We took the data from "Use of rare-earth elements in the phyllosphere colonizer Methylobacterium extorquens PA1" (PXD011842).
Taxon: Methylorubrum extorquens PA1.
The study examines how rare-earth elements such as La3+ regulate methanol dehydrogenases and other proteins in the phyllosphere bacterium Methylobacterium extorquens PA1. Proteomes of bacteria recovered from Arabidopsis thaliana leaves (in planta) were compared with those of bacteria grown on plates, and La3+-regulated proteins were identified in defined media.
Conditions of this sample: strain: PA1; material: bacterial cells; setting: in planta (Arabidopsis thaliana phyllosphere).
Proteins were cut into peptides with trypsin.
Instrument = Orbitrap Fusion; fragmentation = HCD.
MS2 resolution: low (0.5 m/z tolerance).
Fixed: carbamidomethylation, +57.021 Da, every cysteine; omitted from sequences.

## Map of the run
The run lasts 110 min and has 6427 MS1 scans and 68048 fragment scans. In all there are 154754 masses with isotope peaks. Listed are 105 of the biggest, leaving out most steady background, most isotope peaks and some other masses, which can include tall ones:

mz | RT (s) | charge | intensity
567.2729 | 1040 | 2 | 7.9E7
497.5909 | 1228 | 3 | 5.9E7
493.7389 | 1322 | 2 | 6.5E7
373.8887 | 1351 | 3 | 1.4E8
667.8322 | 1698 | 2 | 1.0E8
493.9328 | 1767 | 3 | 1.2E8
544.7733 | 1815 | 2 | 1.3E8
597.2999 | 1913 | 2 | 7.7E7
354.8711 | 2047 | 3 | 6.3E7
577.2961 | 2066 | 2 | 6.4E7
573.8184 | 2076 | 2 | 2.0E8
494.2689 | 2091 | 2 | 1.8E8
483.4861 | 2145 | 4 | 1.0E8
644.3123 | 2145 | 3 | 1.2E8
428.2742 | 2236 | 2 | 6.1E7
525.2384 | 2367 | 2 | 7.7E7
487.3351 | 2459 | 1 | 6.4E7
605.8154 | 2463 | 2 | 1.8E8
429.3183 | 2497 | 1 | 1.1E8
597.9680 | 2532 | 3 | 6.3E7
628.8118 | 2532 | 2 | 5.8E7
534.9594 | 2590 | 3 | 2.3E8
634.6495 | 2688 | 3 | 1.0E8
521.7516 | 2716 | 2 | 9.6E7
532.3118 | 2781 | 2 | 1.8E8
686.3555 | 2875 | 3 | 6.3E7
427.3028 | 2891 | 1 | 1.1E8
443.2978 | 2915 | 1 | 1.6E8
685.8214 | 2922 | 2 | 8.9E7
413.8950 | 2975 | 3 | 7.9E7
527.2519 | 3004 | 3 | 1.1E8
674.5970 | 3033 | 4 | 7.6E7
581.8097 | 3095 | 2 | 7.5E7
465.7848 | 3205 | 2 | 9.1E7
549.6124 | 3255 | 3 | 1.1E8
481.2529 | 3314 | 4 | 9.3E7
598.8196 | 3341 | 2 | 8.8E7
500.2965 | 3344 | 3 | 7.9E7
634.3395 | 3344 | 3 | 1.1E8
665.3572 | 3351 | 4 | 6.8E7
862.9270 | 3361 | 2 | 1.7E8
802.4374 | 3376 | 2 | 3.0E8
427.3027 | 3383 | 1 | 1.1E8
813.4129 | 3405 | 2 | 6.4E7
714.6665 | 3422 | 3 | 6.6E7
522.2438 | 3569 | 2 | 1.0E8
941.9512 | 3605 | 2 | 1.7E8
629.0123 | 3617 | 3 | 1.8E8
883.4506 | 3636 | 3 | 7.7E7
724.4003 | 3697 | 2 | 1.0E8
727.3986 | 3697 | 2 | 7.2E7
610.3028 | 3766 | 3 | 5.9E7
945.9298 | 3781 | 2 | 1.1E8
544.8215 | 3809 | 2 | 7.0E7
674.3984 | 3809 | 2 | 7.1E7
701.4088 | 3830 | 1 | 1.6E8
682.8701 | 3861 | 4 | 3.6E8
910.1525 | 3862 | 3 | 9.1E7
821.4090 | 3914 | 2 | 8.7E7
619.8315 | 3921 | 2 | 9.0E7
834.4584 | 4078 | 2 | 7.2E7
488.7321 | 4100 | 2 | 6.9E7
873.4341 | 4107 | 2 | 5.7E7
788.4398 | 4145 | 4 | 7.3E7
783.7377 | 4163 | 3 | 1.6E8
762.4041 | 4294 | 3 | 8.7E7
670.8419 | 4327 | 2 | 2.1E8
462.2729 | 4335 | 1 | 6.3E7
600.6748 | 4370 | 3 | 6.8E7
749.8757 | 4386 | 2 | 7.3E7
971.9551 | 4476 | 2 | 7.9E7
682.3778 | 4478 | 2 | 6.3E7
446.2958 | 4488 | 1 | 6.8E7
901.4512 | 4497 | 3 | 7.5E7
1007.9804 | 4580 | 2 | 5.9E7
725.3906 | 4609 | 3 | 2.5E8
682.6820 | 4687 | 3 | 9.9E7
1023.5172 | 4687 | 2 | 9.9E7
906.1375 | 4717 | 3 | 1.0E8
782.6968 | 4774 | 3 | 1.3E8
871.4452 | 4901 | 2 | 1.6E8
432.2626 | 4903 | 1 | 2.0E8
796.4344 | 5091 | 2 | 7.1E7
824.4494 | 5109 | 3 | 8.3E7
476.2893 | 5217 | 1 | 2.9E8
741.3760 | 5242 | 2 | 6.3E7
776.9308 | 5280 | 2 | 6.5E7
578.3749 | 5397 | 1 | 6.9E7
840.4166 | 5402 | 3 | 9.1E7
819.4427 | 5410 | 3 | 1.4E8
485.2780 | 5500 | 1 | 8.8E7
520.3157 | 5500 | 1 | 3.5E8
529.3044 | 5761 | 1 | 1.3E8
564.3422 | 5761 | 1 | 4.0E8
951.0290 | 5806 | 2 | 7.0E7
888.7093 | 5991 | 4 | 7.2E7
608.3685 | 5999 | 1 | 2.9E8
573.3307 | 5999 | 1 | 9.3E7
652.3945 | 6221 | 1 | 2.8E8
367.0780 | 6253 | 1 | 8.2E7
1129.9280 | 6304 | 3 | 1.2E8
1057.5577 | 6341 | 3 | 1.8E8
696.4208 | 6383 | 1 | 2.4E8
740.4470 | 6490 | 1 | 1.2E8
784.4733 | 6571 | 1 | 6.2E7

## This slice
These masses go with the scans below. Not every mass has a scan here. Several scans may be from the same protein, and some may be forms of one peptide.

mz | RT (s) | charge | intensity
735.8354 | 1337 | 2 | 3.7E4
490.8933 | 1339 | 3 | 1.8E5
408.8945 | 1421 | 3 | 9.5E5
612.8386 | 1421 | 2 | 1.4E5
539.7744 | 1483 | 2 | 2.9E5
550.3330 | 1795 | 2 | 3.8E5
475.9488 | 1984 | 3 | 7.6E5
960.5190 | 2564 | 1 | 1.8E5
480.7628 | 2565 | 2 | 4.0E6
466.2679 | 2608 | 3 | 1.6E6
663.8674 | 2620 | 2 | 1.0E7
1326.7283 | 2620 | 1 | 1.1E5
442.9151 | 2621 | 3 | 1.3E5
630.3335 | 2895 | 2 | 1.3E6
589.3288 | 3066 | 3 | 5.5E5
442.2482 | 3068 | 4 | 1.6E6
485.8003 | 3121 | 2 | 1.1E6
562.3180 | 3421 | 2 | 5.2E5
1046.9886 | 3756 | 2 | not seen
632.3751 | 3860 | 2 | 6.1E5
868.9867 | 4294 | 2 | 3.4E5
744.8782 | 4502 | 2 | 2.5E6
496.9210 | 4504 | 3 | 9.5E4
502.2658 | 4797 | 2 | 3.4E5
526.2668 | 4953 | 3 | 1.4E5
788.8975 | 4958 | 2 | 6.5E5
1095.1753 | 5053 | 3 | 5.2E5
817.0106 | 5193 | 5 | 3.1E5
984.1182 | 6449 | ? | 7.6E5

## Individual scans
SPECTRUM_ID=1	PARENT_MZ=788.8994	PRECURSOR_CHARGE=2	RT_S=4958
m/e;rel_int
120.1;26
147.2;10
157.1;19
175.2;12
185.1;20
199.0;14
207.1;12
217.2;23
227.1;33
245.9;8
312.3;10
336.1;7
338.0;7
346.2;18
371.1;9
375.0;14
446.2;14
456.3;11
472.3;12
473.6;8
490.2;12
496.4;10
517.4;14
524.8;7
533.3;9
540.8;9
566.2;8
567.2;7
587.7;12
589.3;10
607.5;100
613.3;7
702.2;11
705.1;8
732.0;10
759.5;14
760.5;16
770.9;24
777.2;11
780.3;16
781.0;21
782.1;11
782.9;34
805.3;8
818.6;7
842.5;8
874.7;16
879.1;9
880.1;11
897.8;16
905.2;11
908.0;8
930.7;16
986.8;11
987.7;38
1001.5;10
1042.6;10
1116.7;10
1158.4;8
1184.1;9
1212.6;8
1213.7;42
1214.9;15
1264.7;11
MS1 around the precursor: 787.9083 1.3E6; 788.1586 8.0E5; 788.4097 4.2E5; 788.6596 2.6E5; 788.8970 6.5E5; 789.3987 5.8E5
ID: FSEPELDELAASIR (confidence 0.99)
Matched peaks:
m/z 175.2: y1
m/z 446.2: y4
m/z 517.4: y5
m/z 759.5: y7
m/z 874.7: y8
m/z 987.7: y9
m/z 1116.7: y10
m/z 1213.7: y11
m/z 607.5: y11(2+)
m/z 818.6: b7
m/z 157.1: y1-18
m/z 613.3: y6-17
m/z 217.2: b2-18
m/z 346.2: b3-18
m/z 1042.6: b9-18
m/z 207.1: a2
m/z 336.1: a3

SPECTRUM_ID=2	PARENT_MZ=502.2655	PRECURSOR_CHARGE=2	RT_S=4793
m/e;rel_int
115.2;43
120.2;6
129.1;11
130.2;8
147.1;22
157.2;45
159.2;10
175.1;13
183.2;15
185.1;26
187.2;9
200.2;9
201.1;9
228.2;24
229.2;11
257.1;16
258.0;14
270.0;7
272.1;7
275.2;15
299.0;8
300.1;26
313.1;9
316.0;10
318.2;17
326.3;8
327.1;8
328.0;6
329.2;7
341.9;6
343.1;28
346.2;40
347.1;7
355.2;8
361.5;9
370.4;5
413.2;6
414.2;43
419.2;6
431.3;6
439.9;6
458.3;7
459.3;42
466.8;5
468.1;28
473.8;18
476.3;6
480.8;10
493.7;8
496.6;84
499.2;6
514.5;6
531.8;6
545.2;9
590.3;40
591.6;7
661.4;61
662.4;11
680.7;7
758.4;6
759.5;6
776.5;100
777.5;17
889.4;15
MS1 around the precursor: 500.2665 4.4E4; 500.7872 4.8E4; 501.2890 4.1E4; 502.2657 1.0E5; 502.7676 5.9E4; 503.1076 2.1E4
ID: (carb)-ALDAMLAQK (confidence 0.90)
Matched peaks:
m/z 147.1: y1
m/z 275.2: y2
m/z 346.2: y3
m/z 459.3: y4
m/z 590.3: y5
m/z 661.4: y6
m/z 776.5: y7
m/z 889.4: y8
m/z 115.2: b1
m/z 228.2: b2
m/z 343.1: b3
m/z 414.2: b4
m/z 545.2: b5
m/z 129.1: y1-18
m/z 257.1: y2-18
m/z 329.2: y3-17
m/z 758.4: y7-18
m/z 200.2: a2
m/z 662.4: y6 M+1
m/z 777.5: y7 M+1

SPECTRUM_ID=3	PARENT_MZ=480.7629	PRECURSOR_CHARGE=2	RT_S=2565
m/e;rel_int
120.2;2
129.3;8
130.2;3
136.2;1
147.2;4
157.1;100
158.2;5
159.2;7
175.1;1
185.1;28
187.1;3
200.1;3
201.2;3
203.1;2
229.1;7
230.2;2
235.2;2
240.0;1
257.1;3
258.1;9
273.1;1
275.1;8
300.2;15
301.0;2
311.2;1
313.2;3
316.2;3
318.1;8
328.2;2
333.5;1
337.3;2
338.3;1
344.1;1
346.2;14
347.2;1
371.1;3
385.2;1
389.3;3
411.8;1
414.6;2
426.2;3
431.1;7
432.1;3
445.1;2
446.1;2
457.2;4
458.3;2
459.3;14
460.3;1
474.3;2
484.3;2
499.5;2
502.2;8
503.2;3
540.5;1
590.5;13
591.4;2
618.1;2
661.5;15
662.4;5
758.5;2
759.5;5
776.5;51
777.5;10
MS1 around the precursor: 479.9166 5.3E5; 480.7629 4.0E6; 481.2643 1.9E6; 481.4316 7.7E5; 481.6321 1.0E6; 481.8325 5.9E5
Relative to scan 2, this peptide measures about 43.01 Da lighter. The peaks in common include scan 2's y1, y2, y3, y4, y5, y6 and y7. Shifted by that mass: that scan's b2 to 185.1, b3 to 300.2, b4 to 371.1, b5 to 502.2.
ID: ALDAMLAQK (confidence 0.99)
Matched peaks:
m/z 147.2: y1
m/z 275.1: y2
m/z 346.2: y3
m/z 459.3: y4
m/z 590.5: y5
m/z 661.5: y6
m/z 776.5: y7
m/z 185.1: b2
m/z 300.2: b3
m/z 371.1: b4
m/z 502.2: b5
m/z 258.1: y2-17
m/z 328.2: y3-18
m/z 759.5: y7-17
m/z 157.1: a2
m/z 129.3: y1-18 or y2-18(2+)
m/z 460.3: y4 M+1
m/z 503.2: b5 M+1
m/z 591.4: y5 M+1
m/z 662.4: y6 M+1
m/z 777.5: y7 M+1

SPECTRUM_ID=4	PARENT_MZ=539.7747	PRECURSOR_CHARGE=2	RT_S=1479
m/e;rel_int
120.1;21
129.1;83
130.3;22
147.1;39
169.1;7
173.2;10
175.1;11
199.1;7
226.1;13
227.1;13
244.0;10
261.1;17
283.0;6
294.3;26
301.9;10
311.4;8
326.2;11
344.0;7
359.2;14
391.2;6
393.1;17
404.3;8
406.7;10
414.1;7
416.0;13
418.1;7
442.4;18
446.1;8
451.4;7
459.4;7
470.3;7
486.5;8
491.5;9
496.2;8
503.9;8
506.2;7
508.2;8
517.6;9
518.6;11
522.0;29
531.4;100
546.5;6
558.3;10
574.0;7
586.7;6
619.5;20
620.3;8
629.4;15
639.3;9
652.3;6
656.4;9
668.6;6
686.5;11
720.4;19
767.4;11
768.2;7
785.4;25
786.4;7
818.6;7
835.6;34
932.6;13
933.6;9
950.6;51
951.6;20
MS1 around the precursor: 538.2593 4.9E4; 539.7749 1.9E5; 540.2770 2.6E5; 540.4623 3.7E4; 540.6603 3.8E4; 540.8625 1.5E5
ID: KDDTPEVFK (confidence 0.99)
Matched peaks:
m/z 147.1: y1
m/z 294.3: y2
m/z 393.1: y3
m/z 619.5: y5
m/z 720.4: y6
m/z 835.6: y7
m/z 950.6: y8
m/z 244.0: b2
m/z 359.2: b3
m/z 686.5: b6
m/z 785.4: b7
m/z 932.6: b8
m/z 129.1: y1-18
m/z 818.6: y7-17
m/z 226.1: b2-18
m/z 227.1: b2-17
m/z 442.4: b4-18
m/z 767.4: b7-18
m/z 120.1: F immonium
m/z 620.3: y5 M+1
m/z 786.4: b7 M+1
m/z 933.6: b8 M+1
m/z 951.6: y8 M+1

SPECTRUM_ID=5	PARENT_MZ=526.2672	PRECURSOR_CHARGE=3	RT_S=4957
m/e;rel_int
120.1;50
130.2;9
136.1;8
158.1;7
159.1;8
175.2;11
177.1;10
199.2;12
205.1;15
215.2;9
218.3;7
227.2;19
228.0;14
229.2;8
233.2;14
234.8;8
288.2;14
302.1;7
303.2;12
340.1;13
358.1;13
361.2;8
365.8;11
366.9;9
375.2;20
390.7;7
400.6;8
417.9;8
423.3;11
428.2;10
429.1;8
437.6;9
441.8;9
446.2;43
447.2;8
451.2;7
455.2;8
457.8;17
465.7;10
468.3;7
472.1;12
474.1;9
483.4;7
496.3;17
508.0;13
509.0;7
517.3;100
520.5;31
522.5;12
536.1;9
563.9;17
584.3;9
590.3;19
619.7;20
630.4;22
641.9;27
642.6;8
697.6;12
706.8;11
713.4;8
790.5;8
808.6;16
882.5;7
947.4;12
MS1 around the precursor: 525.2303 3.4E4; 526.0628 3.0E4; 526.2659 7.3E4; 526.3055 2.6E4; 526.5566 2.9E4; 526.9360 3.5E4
The same neutral mass as scan 1, at another charge and at about the same time. Shared peaks include that scan's y1, y4 and y5.
ID: FSEPELDELAASIR (confidence 0.99)
Matched peaks:
m/z 175.2: y1
m/z 288.2: y2
m/z 375.2: y3
m/z 446.2: y4
m/z 517.3: y5
m/z 630.4: y6
m/z 590.3: b5
m/z 947.4: b8
m/z 158.1: y1-17
m/z 428.2: y4-18
m/z 400.6: b7-18(2+)
m/z 520.5: prec-18(3+)
m/z 120.1: F immonium
m/z 447.2: y4 M+1

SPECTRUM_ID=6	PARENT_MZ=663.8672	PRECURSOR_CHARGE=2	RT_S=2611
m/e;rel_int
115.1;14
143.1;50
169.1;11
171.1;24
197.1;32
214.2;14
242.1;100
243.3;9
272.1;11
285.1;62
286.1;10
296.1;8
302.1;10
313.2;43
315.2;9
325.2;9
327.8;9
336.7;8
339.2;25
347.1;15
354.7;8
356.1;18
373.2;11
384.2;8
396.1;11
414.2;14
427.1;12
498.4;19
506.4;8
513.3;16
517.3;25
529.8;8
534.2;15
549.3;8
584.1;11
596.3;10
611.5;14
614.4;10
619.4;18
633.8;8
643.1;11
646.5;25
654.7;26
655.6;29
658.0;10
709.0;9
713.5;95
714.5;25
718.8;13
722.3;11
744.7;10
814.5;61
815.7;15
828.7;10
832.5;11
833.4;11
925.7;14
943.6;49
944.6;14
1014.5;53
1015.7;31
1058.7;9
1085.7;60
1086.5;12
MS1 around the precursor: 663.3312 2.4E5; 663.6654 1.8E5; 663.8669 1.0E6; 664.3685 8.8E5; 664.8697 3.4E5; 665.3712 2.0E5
ID: AAVAAETPVGLEAK (confidence 0.99)
Matched peaks:
m/z 347.1: y3
m/z 517.3: y5
m/z 713.5: y7
m/z 814.5: y8
m/z 943.6: y9
m/z 1014.5: y10
m/z 1085.7: y11
m/z 143.1: b2
m/z 242.1: b3
m/z 313.2: b4
m/z 384.2: b5
m/z 513.3: b6
m/z 614.4: b7
m/z 296.1: b4-17
m/z 596.3: b7-18
m/z 115.1: a2
m/z 214.2: a3
m/z 356.1: a5
m/z 714.5: y7 M+1
m/z 815.7: y8 M+1
m/z 944.6: y9 M+1
m/z 1015.7: y10 M+1
m/z 1086.5: y11 M+1

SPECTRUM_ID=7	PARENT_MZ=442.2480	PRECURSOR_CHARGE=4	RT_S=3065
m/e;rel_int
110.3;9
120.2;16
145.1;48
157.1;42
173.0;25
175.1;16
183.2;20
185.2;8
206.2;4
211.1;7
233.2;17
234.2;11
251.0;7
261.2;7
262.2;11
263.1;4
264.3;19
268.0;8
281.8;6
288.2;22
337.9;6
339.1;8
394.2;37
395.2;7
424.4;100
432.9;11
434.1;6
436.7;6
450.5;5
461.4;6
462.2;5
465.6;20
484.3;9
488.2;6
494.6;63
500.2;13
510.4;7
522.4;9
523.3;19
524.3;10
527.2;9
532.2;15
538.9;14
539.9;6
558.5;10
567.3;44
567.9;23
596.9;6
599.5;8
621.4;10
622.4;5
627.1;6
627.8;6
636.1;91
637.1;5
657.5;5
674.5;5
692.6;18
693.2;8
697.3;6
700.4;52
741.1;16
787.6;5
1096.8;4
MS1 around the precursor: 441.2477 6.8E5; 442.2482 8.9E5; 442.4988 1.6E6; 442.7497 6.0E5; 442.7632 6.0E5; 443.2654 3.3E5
ID: TALPIHGSSDLFPVRR (confidence 0.99)
Matched peaks:
m/z 175.1: y1
m/z 527.2: y4
m/z 264.3: y4(2+)
m/z 674.5: y5
m/z 337.9: y5(2+)
m/z 394.2: y6(2+)
m/z 538.9: y9(2+)
m/z 567.3: y10(2+)
m/z 636.1: y11(2+)
m/z 424.4: y11(3+)
m/z 692.6: y12(2+)
m/z 741.1: y13(2+)
m/z 494.6: y13(3+)
m/z 532.2: y14(3+)
m/z 173.0: b2
m/z 432.9: b9(2+)
m/z 157.1: y1-18
m/z 510.4: y4-17
m/z 558.5: y10-18(2+)
m/z 268.0: b3-18
m/z 145.1: a2
m/z 110.3: H immonium
m/z 120.2: F immonium

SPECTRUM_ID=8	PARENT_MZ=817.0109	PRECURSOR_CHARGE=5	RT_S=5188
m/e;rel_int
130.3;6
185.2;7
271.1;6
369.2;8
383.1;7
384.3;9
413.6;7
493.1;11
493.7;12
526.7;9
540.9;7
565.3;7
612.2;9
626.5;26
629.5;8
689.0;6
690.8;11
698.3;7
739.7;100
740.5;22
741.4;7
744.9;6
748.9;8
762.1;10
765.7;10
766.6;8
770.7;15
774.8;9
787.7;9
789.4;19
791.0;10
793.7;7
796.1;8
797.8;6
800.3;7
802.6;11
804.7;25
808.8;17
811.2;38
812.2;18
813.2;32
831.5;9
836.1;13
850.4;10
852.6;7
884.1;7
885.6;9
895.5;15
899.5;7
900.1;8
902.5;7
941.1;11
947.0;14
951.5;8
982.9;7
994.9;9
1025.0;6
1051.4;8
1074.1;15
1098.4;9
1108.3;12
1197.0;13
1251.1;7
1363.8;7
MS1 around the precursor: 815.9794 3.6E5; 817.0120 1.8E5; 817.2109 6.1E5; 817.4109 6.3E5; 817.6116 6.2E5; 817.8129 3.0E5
ID: EMGADERDPPFFFLKPADTVQIVPEGVTVEHPYPPR (confidence 0.90)
Matched peaks:
m/z 369.2: y3
m/z 185.2: y3(2+)
m/z 629.5: y5
m/z 895.5: y7
m/z 626.5: y11(2+)
m/z 690.8: y12(2+)
m/z 739.7: y13(2+)
m/z 789.4: b7
m/z 1098.4: b10
m/z 770.7: b13(2+)
m/z 1197.0: b21(2+)
m/z 836.1: b22(3+)
m/z 612.2: y5-17
m/z 1363.8: y12-17
m/z 1074.1: b19-18(2+)
m/z 813.2: prec-18(5+)

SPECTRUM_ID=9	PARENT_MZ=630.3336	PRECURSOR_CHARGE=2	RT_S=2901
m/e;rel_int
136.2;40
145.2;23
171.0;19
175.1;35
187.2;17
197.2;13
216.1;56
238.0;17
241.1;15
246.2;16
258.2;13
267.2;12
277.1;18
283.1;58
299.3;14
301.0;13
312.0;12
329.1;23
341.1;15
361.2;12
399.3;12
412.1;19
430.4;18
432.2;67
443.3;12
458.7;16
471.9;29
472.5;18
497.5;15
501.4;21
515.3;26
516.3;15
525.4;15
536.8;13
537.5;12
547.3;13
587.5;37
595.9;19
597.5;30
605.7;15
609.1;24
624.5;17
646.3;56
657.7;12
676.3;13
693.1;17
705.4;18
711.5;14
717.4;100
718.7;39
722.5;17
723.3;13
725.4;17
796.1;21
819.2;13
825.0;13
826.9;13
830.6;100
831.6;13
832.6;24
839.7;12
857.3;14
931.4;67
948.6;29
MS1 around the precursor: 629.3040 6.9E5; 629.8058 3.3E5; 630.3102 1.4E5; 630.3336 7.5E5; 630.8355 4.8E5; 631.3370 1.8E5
ID: SGAITLAVDGAER (confidence 0.99)
Matched peaks:
m/z 175.1: y1
m/z 432.2: y4
m/z 547.3: y5
m/z 646.3: y6
m/z 717.4: y7
m/z 830.6: y8
m/z 931.4: y9
m/z 145.2: b2
m/z 216.1: b3
m/z 329.1: b4
m/z 430.4: b5
m/z 412.1: b5-18
m/z 525.4: b6-18
m/z 831.6: y8 M+1

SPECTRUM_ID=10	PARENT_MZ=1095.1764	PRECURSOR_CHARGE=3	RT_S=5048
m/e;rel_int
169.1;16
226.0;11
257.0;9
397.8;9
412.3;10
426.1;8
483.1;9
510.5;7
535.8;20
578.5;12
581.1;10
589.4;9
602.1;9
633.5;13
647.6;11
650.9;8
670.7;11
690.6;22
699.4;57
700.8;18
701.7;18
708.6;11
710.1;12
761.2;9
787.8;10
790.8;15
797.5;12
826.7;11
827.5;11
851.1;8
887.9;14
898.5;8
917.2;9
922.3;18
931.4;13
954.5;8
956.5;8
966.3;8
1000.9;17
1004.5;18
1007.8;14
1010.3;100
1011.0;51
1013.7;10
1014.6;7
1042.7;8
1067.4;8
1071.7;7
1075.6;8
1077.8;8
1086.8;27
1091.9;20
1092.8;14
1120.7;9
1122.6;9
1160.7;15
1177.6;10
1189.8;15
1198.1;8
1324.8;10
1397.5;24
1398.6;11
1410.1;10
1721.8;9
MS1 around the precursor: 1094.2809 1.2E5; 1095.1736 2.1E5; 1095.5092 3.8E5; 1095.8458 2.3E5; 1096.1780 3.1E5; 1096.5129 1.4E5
ID: AGQPPWQSLPWQGEAGPVPDDGDKHGPEISM (confidence 0.90)
Matched peaks:
m/z 633.5: y6
m/z 898.5: y8
m/z 1013.7: y9
m/z 535.8: y10(2+)
m/z 650.9: y12(2+)
m/z 1397.5: y13
m/z 699.4: y13(2+)
m/z 797.5: y15(2+)
m/z 1721.8: y17
m/z 954.5: y19(2+)
m/z 1010.3: y28(3+)
m/z 1071.7: y30(3+)
m/z 257.0: b3
m/z 1014.6: y9 M+1
m/z 1398.6: y13 M+1

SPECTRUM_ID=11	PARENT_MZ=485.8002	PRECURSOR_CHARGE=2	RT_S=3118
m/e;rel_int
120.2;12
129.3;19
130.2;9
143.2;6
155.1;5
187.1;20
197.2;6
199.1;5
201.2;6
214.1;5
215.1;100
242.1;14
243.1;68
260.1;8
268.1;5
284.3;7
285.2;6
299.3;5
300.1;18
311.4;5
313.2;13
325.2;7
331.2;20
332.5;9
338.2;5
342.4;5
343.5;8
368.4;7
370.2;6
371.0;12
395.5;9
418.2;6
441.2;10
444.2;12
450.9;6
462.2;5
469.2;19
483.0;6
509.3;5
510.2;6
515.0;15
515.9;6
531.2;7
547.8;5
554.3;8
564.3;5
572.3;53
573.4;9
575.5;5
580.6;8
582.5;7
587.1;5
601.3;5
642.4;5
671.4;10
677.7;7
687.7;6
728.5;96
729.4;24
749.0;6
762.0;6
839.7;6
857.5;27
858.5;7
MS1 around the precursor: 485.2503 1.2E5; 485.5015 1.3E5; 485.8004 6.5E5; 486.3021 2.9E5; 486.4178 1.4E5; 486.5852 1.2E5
ID: IEGVGAIALK (confidence 0.99)
Matched peaks:
m/z 260.1: y2
m/z 331.2: y3
m/z 444.2: y4
m/z 572.3: y6
m/z 671.4: y7
m/z 728.5: y8
m/z 857.5: y9
m/z 243.1: b2
m/z 300.1: b3
m/z 242.1: y2-18
m/z 313.2: y3-18
m/z 509.3: b6-18
m/z 215.1: a2
m/z 573.4: y6 M+1
m/z 729.4: y8 M+1
m/z 858.5: y9 M+1

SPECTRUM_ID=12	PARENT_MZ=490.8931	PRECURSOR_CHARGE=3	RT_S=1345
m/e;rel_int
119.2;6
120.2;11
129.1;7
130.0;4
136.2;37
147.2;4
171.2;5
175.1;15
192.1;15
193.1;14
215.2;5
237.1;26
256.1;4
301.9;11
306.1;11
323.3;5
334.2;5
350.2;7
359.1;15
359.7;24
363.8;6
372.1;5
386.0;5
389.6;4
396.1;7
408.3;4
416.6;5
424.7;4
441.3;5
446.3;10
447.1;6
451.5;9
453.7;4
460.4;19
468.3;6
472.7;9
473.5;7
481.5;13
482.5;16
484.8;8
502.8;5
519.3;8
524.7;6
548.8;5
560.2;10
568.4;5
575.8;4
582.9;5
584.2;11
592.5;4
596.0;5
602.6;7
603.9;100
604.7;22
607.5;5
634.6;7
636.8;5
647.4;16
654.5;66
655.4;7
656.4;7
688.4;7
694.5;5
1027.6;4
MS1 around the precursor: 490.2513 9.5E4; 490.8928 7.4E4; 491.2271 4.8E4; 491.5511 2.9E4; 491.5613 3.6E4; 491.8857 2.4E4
ID: YTSAEERDALCR (confidence 0.99)
Matched peaks:
m/z 175.1: y1
m/z 519.3: y4
m/z 460.4: y7(2+)
m/z 524.7: y8(2+)
m/z 603.9: y10(2+)
m/z 654.5: y11(2+)
m/z 451.5: y7-18(2+)
m/z 334.2: b3-18
m/z 237.1: a2
m/z 136.2: Y immonium

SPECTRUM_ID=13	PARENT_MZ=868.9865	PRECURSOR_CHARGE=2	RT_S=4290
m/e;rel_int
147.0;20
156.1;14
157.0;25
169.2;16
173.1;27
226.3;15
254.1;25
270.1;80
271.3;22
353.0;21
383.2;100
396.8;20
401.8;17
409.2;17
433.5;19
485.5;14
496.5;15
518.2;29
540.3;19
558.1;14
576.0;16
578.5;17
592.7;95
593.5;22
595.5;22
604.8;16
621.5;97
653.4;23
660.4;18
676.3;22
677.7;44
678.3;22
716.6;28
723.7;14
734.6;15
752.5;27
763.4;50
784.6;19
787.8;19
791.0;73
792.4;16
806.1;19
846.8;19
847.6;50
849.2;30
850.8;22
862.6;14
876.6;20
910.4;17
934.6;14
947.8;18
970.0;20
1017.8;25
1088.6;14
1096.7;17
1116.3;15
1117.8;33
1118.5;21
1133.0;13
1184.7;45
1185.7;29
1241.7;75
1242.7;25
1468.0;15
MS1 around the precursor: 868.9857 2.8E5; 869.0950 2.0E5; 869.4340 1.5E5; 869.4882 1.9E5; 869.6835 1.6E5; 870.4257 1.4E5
ID: (carb)-IILLGPPGAGKGTQSER (confidence 0.85); alternatively none of these (confidence 0.15)
Matched peaks:
m/z 862.6: y8
m/z 1184.7: y12
m/z 592.7: y12(2+)
m/z 1241.7: y13
m/z 621.5: y13(2+)
m/z 1468.0: y15
m/z 734.6: y15(2+)
m/z 791.0: y16(2+)
m/z 270.1: b2
m/z 383.2: b3
m/z 496.5: b4
m/z 1117.8: b12
m/z 660.4: y6-17
m/z 677.7: y6 or y14(2+)
m/z 1185.7: y12 M+1
m/z 1242.7: y13 M+1

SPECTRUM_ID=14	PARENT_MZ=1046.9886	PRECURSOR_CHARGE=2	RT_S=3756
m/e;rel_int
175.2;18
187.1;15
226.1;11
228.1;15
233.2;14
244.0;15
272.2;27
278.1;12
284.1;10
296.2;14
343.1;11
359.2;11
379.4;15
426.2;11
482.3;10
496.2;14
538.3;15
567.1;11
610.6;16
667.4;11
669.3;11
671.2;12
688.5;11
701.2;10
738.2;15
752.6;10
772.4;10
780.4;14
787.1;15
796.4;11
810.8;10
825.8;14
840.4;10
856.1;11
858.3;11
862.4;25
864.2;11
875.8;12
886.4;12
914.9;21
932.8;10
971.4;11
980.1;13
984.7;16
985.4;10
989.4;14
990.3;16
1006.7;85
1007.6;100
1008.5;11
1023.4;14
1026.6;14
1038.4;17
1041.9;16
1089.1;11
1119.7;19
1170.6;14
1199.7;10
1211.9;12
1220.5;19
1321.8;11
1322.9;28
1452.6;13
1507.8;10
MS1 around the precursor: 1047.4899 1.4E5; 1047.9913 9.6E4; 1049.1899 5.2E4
ID: VQDGEGGETTLPLEEYEAR (confidence 0.99)
Matched peaks:
m/z 175.2: y1
m/z 538.3: y4
m/z 667.4: y5
m/z 796.4: y6
m/z 1006.7: y8
m/z 1119.7: y9
m/z 1220.5: y10
m/z 1321.8: y11
m/z 1507.8: y13
m/z 228.1: b2
m/z 343.1: b3
m/z 772.4: b8

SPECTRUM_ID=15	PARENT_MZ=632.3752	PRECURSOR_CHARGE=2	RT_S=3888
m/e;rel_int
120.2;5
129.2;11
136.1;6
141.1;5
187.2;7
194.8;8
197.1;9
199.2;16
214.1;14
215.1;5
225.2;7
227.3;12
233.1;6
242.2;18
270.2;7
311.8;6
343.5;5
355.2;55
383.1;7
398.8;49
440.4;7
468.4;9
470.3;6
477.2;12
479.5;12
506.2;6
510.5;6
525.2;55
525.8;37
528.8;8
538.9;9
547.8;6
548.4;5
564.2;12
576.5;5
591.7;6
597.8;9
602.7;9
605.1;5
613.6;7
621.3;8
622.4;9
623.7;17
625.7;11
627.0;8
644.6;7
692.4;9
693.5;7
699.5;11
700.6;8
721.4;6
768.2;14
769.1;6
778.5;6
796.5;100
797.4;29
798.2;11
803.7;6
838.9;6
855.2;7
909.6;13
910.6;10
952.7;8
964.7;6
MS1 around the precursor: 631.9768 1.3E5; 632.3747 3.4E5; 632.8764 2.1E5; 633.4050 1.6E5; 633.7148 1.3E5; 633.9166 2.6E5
ID: LLQLPPAIQDR (confidence 0.99)
Matched peaks:
m/z 699.5: y6
m/z 796.5: y7
m/z 398.8: y7(2+)
m/z 909.6: y8
m/z 227.3: b2
m/z 355.2: b3
m/z 468.4: b4
m/z 778.5: y7-18
m/z 548.4: b5-17
m/z 644.6: b6-18
m/z 199.2: a2
m/z 440.4: a4
m/z 623.7: prec-18(2+)
m/z 797.4: y7 M+1
m/z 910.6: y8 M+1

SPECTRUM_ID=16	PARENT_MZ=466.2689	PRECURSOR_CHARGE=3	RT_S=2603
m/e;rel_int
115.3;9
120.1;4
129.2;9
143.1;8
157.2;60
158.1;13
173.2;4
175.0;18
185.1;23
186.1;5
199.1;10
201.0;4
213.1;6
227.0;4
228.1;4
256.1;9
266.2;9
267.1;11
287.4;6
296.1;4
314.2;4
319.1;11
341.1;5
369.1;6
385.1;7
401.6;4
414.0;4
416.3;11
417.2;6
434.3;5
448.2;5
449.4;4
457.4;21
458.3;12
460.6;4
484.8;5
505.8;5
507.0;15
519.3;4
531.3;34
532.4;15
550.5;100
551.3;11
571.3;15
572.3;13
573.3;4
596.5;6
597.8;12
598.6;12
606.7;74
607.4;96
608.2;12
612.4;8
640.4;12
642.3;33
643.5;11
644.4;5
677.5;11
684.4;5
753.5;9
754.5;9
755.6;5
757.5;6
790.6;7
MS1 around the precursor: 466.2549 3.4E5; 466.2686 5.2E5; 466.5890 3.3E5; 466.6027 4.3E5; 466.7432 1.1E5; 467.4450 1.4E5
ID: ALLSVRDPEAVAR (confidence 0.99)
Matched peaks:
m/z 175.0: y1
m/z 173.2: y3(2+)
m/z 416.3: y4
m/z 642.3: y6
m/z 757.5: y7
m/z 457.4: y8(2+)
m/z 507.0: y9(2+)
m/z 550.5: y10(2+)
m/z 606.7: y11(2+)
m/z 185.1: b2
m/z 640.4: b6
m/z 597.8: y11-18(2+)
m/z 157.2: a2
m/z 643.5: y6 M+1

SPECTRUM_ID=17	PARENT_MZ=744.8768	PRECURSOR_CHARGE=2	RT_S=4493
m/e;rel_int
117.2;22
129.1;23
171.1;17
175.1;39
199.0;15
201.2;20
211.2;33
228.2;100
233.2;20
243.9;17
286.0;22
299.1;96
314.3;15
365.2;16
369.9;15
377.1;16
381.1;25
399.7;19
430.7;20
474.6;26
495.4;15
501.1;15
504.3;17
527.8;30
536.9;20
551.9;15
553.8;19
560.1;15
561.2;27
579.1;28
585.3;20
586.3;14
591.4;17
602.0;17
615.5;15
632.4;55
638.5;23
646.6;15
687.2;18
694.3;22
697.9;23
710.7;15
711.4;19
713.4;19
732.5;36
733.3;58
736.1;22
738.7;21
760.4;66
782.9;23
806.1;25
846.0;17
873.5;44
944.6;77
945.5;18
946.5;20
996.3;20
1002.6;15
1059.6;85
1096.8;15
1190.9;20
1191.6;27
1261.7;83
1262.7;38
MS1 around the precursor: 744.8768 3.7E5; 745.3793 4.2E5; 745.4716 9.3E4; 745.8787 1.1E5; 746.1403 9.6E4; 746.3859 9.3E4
ID: VQAMDALQAALSDR (confidence 0.99)
Matched peaks:
m/z 175.1: y1
m/z 561.2: y5
m/z 632.4: y6
m/z 760.4: y7
m/z 873.5: y8
m/z 944.6: y9
m/z 1059.6: y10
m/z 1261.7: y12
m/z 228.2: b2
m/z 299.1: b3
m/z 211.2: b2-17
m/z 711.4: b7-18
m/z 736.1: prec-18(2+)
m/z 945.5: y9 M+1
m/z 1262.7: y12 M+1

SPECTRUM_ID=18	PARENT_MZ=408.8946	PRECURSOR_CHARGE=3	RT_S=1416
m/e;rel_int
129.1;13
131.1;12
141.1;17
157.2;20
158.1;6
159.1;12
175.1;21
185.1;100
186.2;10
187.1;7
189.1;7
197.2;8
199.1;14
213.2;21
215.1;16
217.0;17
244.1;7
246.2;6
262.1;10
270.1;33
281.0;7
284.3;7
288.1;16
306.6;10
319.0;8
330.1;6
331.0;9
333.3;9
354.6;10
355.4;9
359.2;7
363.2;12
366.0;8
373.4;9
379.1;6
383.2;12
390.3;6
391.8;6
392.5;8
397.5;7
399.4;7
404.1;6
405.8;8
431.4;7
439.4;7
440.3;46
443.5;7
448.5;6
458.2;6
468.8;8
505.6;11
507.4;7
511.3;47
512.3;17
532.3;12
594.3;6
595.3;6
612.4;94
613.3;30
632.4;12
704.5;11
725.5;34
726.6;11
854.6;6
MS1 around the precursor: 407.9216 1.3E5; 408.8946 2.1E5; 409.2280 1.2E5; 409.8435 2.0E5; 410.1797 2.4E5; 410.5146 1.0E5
ID: VIASEITAGHAR (confidence 0.99)
Matched peaks:
m/z 175.1: y1
m/z 246.2: y2
m/z 383.2: y3
m/z 440.3: y4
m/z 511.3: y5
m/z 612.4: y6
m/z 725.5: y7
m/z 363.2: y7(2+)
m/z 854.6: y8
m/z 213.2: b2
m/z 284.3: b3
m/z 157.2: y1-18
m/z 594.3: y6-18
m/z 185.1: a2
m/z 512.3: y5 M+1
m/z 726.6: y7 M+1

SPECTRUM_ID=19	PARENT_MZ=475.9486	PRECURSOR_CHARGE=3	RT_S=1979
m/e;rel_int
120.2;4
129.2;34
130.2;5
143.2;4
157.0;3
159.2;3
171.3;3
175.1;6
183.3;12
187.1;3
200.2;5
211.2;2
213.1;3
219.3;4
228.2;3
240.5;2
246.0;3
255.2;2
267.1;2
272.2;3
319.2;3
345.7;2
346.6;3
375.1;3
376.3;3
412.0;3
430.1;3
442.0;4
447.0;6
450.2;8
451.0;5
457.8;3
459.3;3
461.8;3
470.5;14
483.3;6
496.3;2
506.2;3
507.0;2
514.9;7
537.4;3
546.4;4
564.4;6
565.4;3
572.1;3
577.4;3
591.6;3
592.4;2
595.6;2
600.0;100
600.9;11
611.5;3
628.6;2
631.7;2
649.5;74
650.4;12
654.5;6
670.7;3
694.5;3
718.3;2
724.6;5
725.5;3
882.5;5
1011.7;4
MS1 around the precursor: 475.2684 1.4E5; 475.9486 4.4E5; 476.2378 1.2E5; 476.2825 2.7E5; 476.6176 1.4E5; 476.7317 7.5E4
ID: KVAVEFLRPNPR (confidence 0.99)
Matched peaks:
m/z 175.1: y1
m/z 272.2: y2
m/z 483.3: y4
m/z 514.9: y8(2+)
m/z 564.4: y9(2+)
m/z 600.0: y10(2+)
m/z 649.5: y11(2+)
m/z 228.2: b2
m/z 211.2: b2-17
m/z 120.2: F immonium

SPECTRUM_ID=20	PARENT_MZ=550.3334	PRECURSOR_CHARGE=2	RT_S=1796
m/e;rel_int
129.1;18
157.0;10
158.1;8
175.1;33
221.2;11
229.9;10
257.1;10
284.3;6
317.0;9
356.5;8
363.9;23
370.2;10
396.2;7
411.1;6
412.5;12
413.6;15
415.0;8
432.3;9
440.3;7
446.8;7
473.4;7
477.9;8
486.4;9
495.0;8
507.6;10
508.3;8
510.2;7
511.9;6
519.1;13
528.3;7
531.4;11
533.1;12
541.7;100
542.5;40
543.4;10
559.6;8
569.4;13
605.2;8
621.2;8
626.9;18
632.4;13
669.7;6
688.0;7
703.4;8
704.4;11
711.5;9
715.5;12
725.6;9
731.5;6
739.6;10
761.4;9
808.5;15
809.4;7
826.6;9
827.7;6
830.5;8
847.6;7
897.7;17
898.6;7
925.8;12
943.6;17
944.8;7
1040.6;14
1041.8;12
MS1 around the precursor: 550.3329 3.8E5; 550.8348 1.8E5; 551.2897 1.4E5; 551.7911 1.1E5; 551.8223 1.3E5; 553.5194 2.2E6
ID: RIVAEGLSVR (confidence 0.99)
Matched peaks:
m/z 175.1: y1
m/z 531.4: y5
m/z 731.5: y7
m/z 830.5: y8
m/z 943.6: y9
m/z 440.3: b4
m/z 569.4: b5
m/z 739.6: b7
m/z 826.6: b8
m/z 925.8: b9
m/z 808.5: b8-18
m/z 129.1: a1
m/z 412.5: a4
m/z 541.7: prec-18(2+)
m/z 827.7: b8 M+1
m/z 944.8: y9 M+1

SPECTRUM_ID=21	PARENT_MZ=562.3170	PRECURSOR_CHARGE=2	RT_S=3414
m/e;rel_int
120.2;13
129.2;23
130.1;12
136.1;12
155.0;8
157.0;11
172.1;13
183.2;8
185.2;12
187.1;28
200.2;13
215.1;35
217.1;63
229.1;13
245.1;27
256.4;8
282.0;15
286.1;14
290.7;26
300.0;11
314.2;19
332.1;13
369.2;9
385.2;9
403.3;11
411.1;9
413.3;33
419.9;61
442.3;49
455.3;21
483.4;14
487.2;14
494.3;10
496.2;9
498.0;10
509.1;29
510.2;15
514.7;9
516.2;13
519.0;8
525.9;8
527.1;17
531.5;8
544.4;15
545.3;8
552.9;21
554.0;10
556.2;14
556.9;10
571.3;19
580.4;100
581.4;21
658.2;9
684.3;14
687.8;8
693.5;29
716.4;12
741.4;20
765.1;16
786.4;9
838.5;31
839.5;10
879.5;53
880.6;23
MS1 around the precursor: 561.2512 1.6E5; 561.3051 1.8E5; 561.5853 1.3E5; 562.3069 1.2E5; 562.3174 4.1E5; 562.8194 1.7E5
ID: MLSVIPNPPR (confidence 0.99)
Matched peaks:
m/z 369.2: y3
m/z 483.4: y4
m/z 580.4: y5
m/z 290.7: y5(2+)
m/z 693.5: y6
m/z 879.5: y8
m/z 245.1: b2
m/z 332.1: b3
m/z 544.4: b5
m/z 314.2: b3-18
m/z 413.3: b4-18
m/z 217.1: a2
m/z 403.3: a4
m/z 581.4: y5 M+1
m/z 880.6: y8 M+1

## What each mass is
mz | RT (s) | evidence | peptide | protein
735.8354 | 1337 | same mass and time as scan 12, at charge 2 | YTSAEERDALCR | Chromosome partitioning protein ParB (A0A1S1P728)
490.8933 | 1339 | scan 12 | YTSAEERDALCR | Chromosome partitioning protein ParB (A0A1S1P728)
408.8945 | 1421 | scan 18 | VIASEITAGHAR | Chromosome partitioning protein ParB (A0A1S1P728)
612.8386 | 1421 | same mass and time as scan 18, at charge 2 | VIASEITAGHAR | Chromosome partitioning protein ParB (A0A1S1P728)
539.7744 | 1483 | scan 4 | KDDTPEVFK | adk
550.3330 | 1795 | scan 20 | RIVAEGLSVR | Chromosome partitioning protein ParB (A0A1S1P728)
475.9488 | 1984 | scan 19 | KVAVEFLRPNPR | Chromosome partitioning protein ParB (A0A1S1P728)
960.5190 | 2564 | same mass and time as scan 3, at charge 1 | ALDAMLAQK | adk
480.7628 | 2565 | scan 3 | ALDAMLAQK | adk
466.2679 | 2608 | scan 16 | ALLSVRDPEAVAR | Chromosome partitioning protein ParB (A0A1S1P728)
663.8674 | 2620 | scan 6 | AAVAAETPVGLEAK | adk
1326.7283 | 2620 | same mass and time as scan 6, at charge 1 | AAVAAETPVGLEAK | adk
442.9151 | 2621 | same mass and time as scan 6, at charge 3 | AAVAAETPVGLEAK | adk
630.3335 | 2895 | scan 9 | SGAITLAVDGAER | Putative Fumarylacetoacetate (FAA) hydrolase (A0A2N9ANU2)
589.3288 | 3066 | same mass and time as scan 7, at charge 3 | TALPIHGSSDLFPVRR | Putative Fumarylacetoacetate (FAA) hydrolase (A0A2N9ANU2)
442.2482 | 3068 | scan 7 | TALPIHGSSDLFPVRR | Putative Fumarylacetoacetate (FAA) hydrolase (A0A2N9ANU2)
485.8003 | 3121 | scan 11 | IEGVGAIALK | Putative Fumarylacetoacetate (FAA) hydrolase (A0A2N9ANU2)
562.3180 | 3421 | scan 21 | MLSVIPNPPR | Putative Fumarylacetoacetate (FAA) hydrolase (A0A2N9ANU2)
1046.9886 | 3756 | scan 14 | VQDGEGGETTLPLEEYEAR | Uncharacterized protein (A0A2N9ALQ9)
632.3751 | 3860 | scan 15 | LLQLPPAIQDR | Chromosome partitioning protein ParB (A0A1S1P728)
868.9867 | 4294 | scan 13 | (carb)-IILLGPPGAGKGTQSER | adk
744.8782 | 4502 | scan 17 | VQAMDALQAALSDR | Uncharacterized protein (A0A1S1P1L5)
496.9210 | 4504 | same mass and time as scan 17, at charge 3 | VQAMDALQAALSDR | Uncharacterized protein (A0A1S1P1L5)
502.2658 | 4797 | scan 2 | (carb)-ALDAMLAQK | adk
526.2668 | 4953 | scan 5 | FSEPELDELAASIR | Chromosome partitioning protein ParB (A0A1S1P728)
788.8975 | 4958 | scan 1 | FSEPELDELAASIR | Chromosome partitioning protein ParB (A0A1S1P728)
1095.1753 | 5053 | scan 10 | AGQPPWQSLPWQGEAGPVPDDGDKHGPEISM | Uncharacterized protein (A0A2N9ALQ9)
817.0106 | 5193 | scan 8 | EMGADERDPPFFFLKPADTVQIVPEGVTVEHPYPPR | Putative Fumarylacetoacetate (FAA) hydrolase (A0A2N9ANU2)
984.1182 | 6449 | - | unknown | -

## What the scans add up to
- Scans 1, 5, 12, 15, 16, 18, 19 and 20: 7 peptides of Chromosome partitioning protein ParB (BK022_08090, A0A1S1P728, Methylorubrum extorquens). These scans cover residues 39-50, 56-69, 175-220 and 282-293 of its 298 residues.
- Scans 2, 3, 4, 6 and 13: 4 peptides of Adenylate kinase (adk, A9W4R9, Methylorubrum extorquens). These scans cover residues 3-19, 37-50, 95-103 and 140-148 of its 200 residues.
- Scans 7, 8, 9, 11 and 21: 5 peptides of Putative Fumarylacetoacetate (FAA) hydrolase (TK0001_2228, A0A2N9ANU2, Methylorubrum extorquens). These scans cover residues 1-26, 40-75, 156-168 and 220-229 of its 231 residues.
- Scans 10 and 14: 2 peptides of Uncharacterized protein (KEC54_21735, A0A2N9ALQ9, Methylorubrum extorquens). These scans cover residues 23-72 of its 72 residues.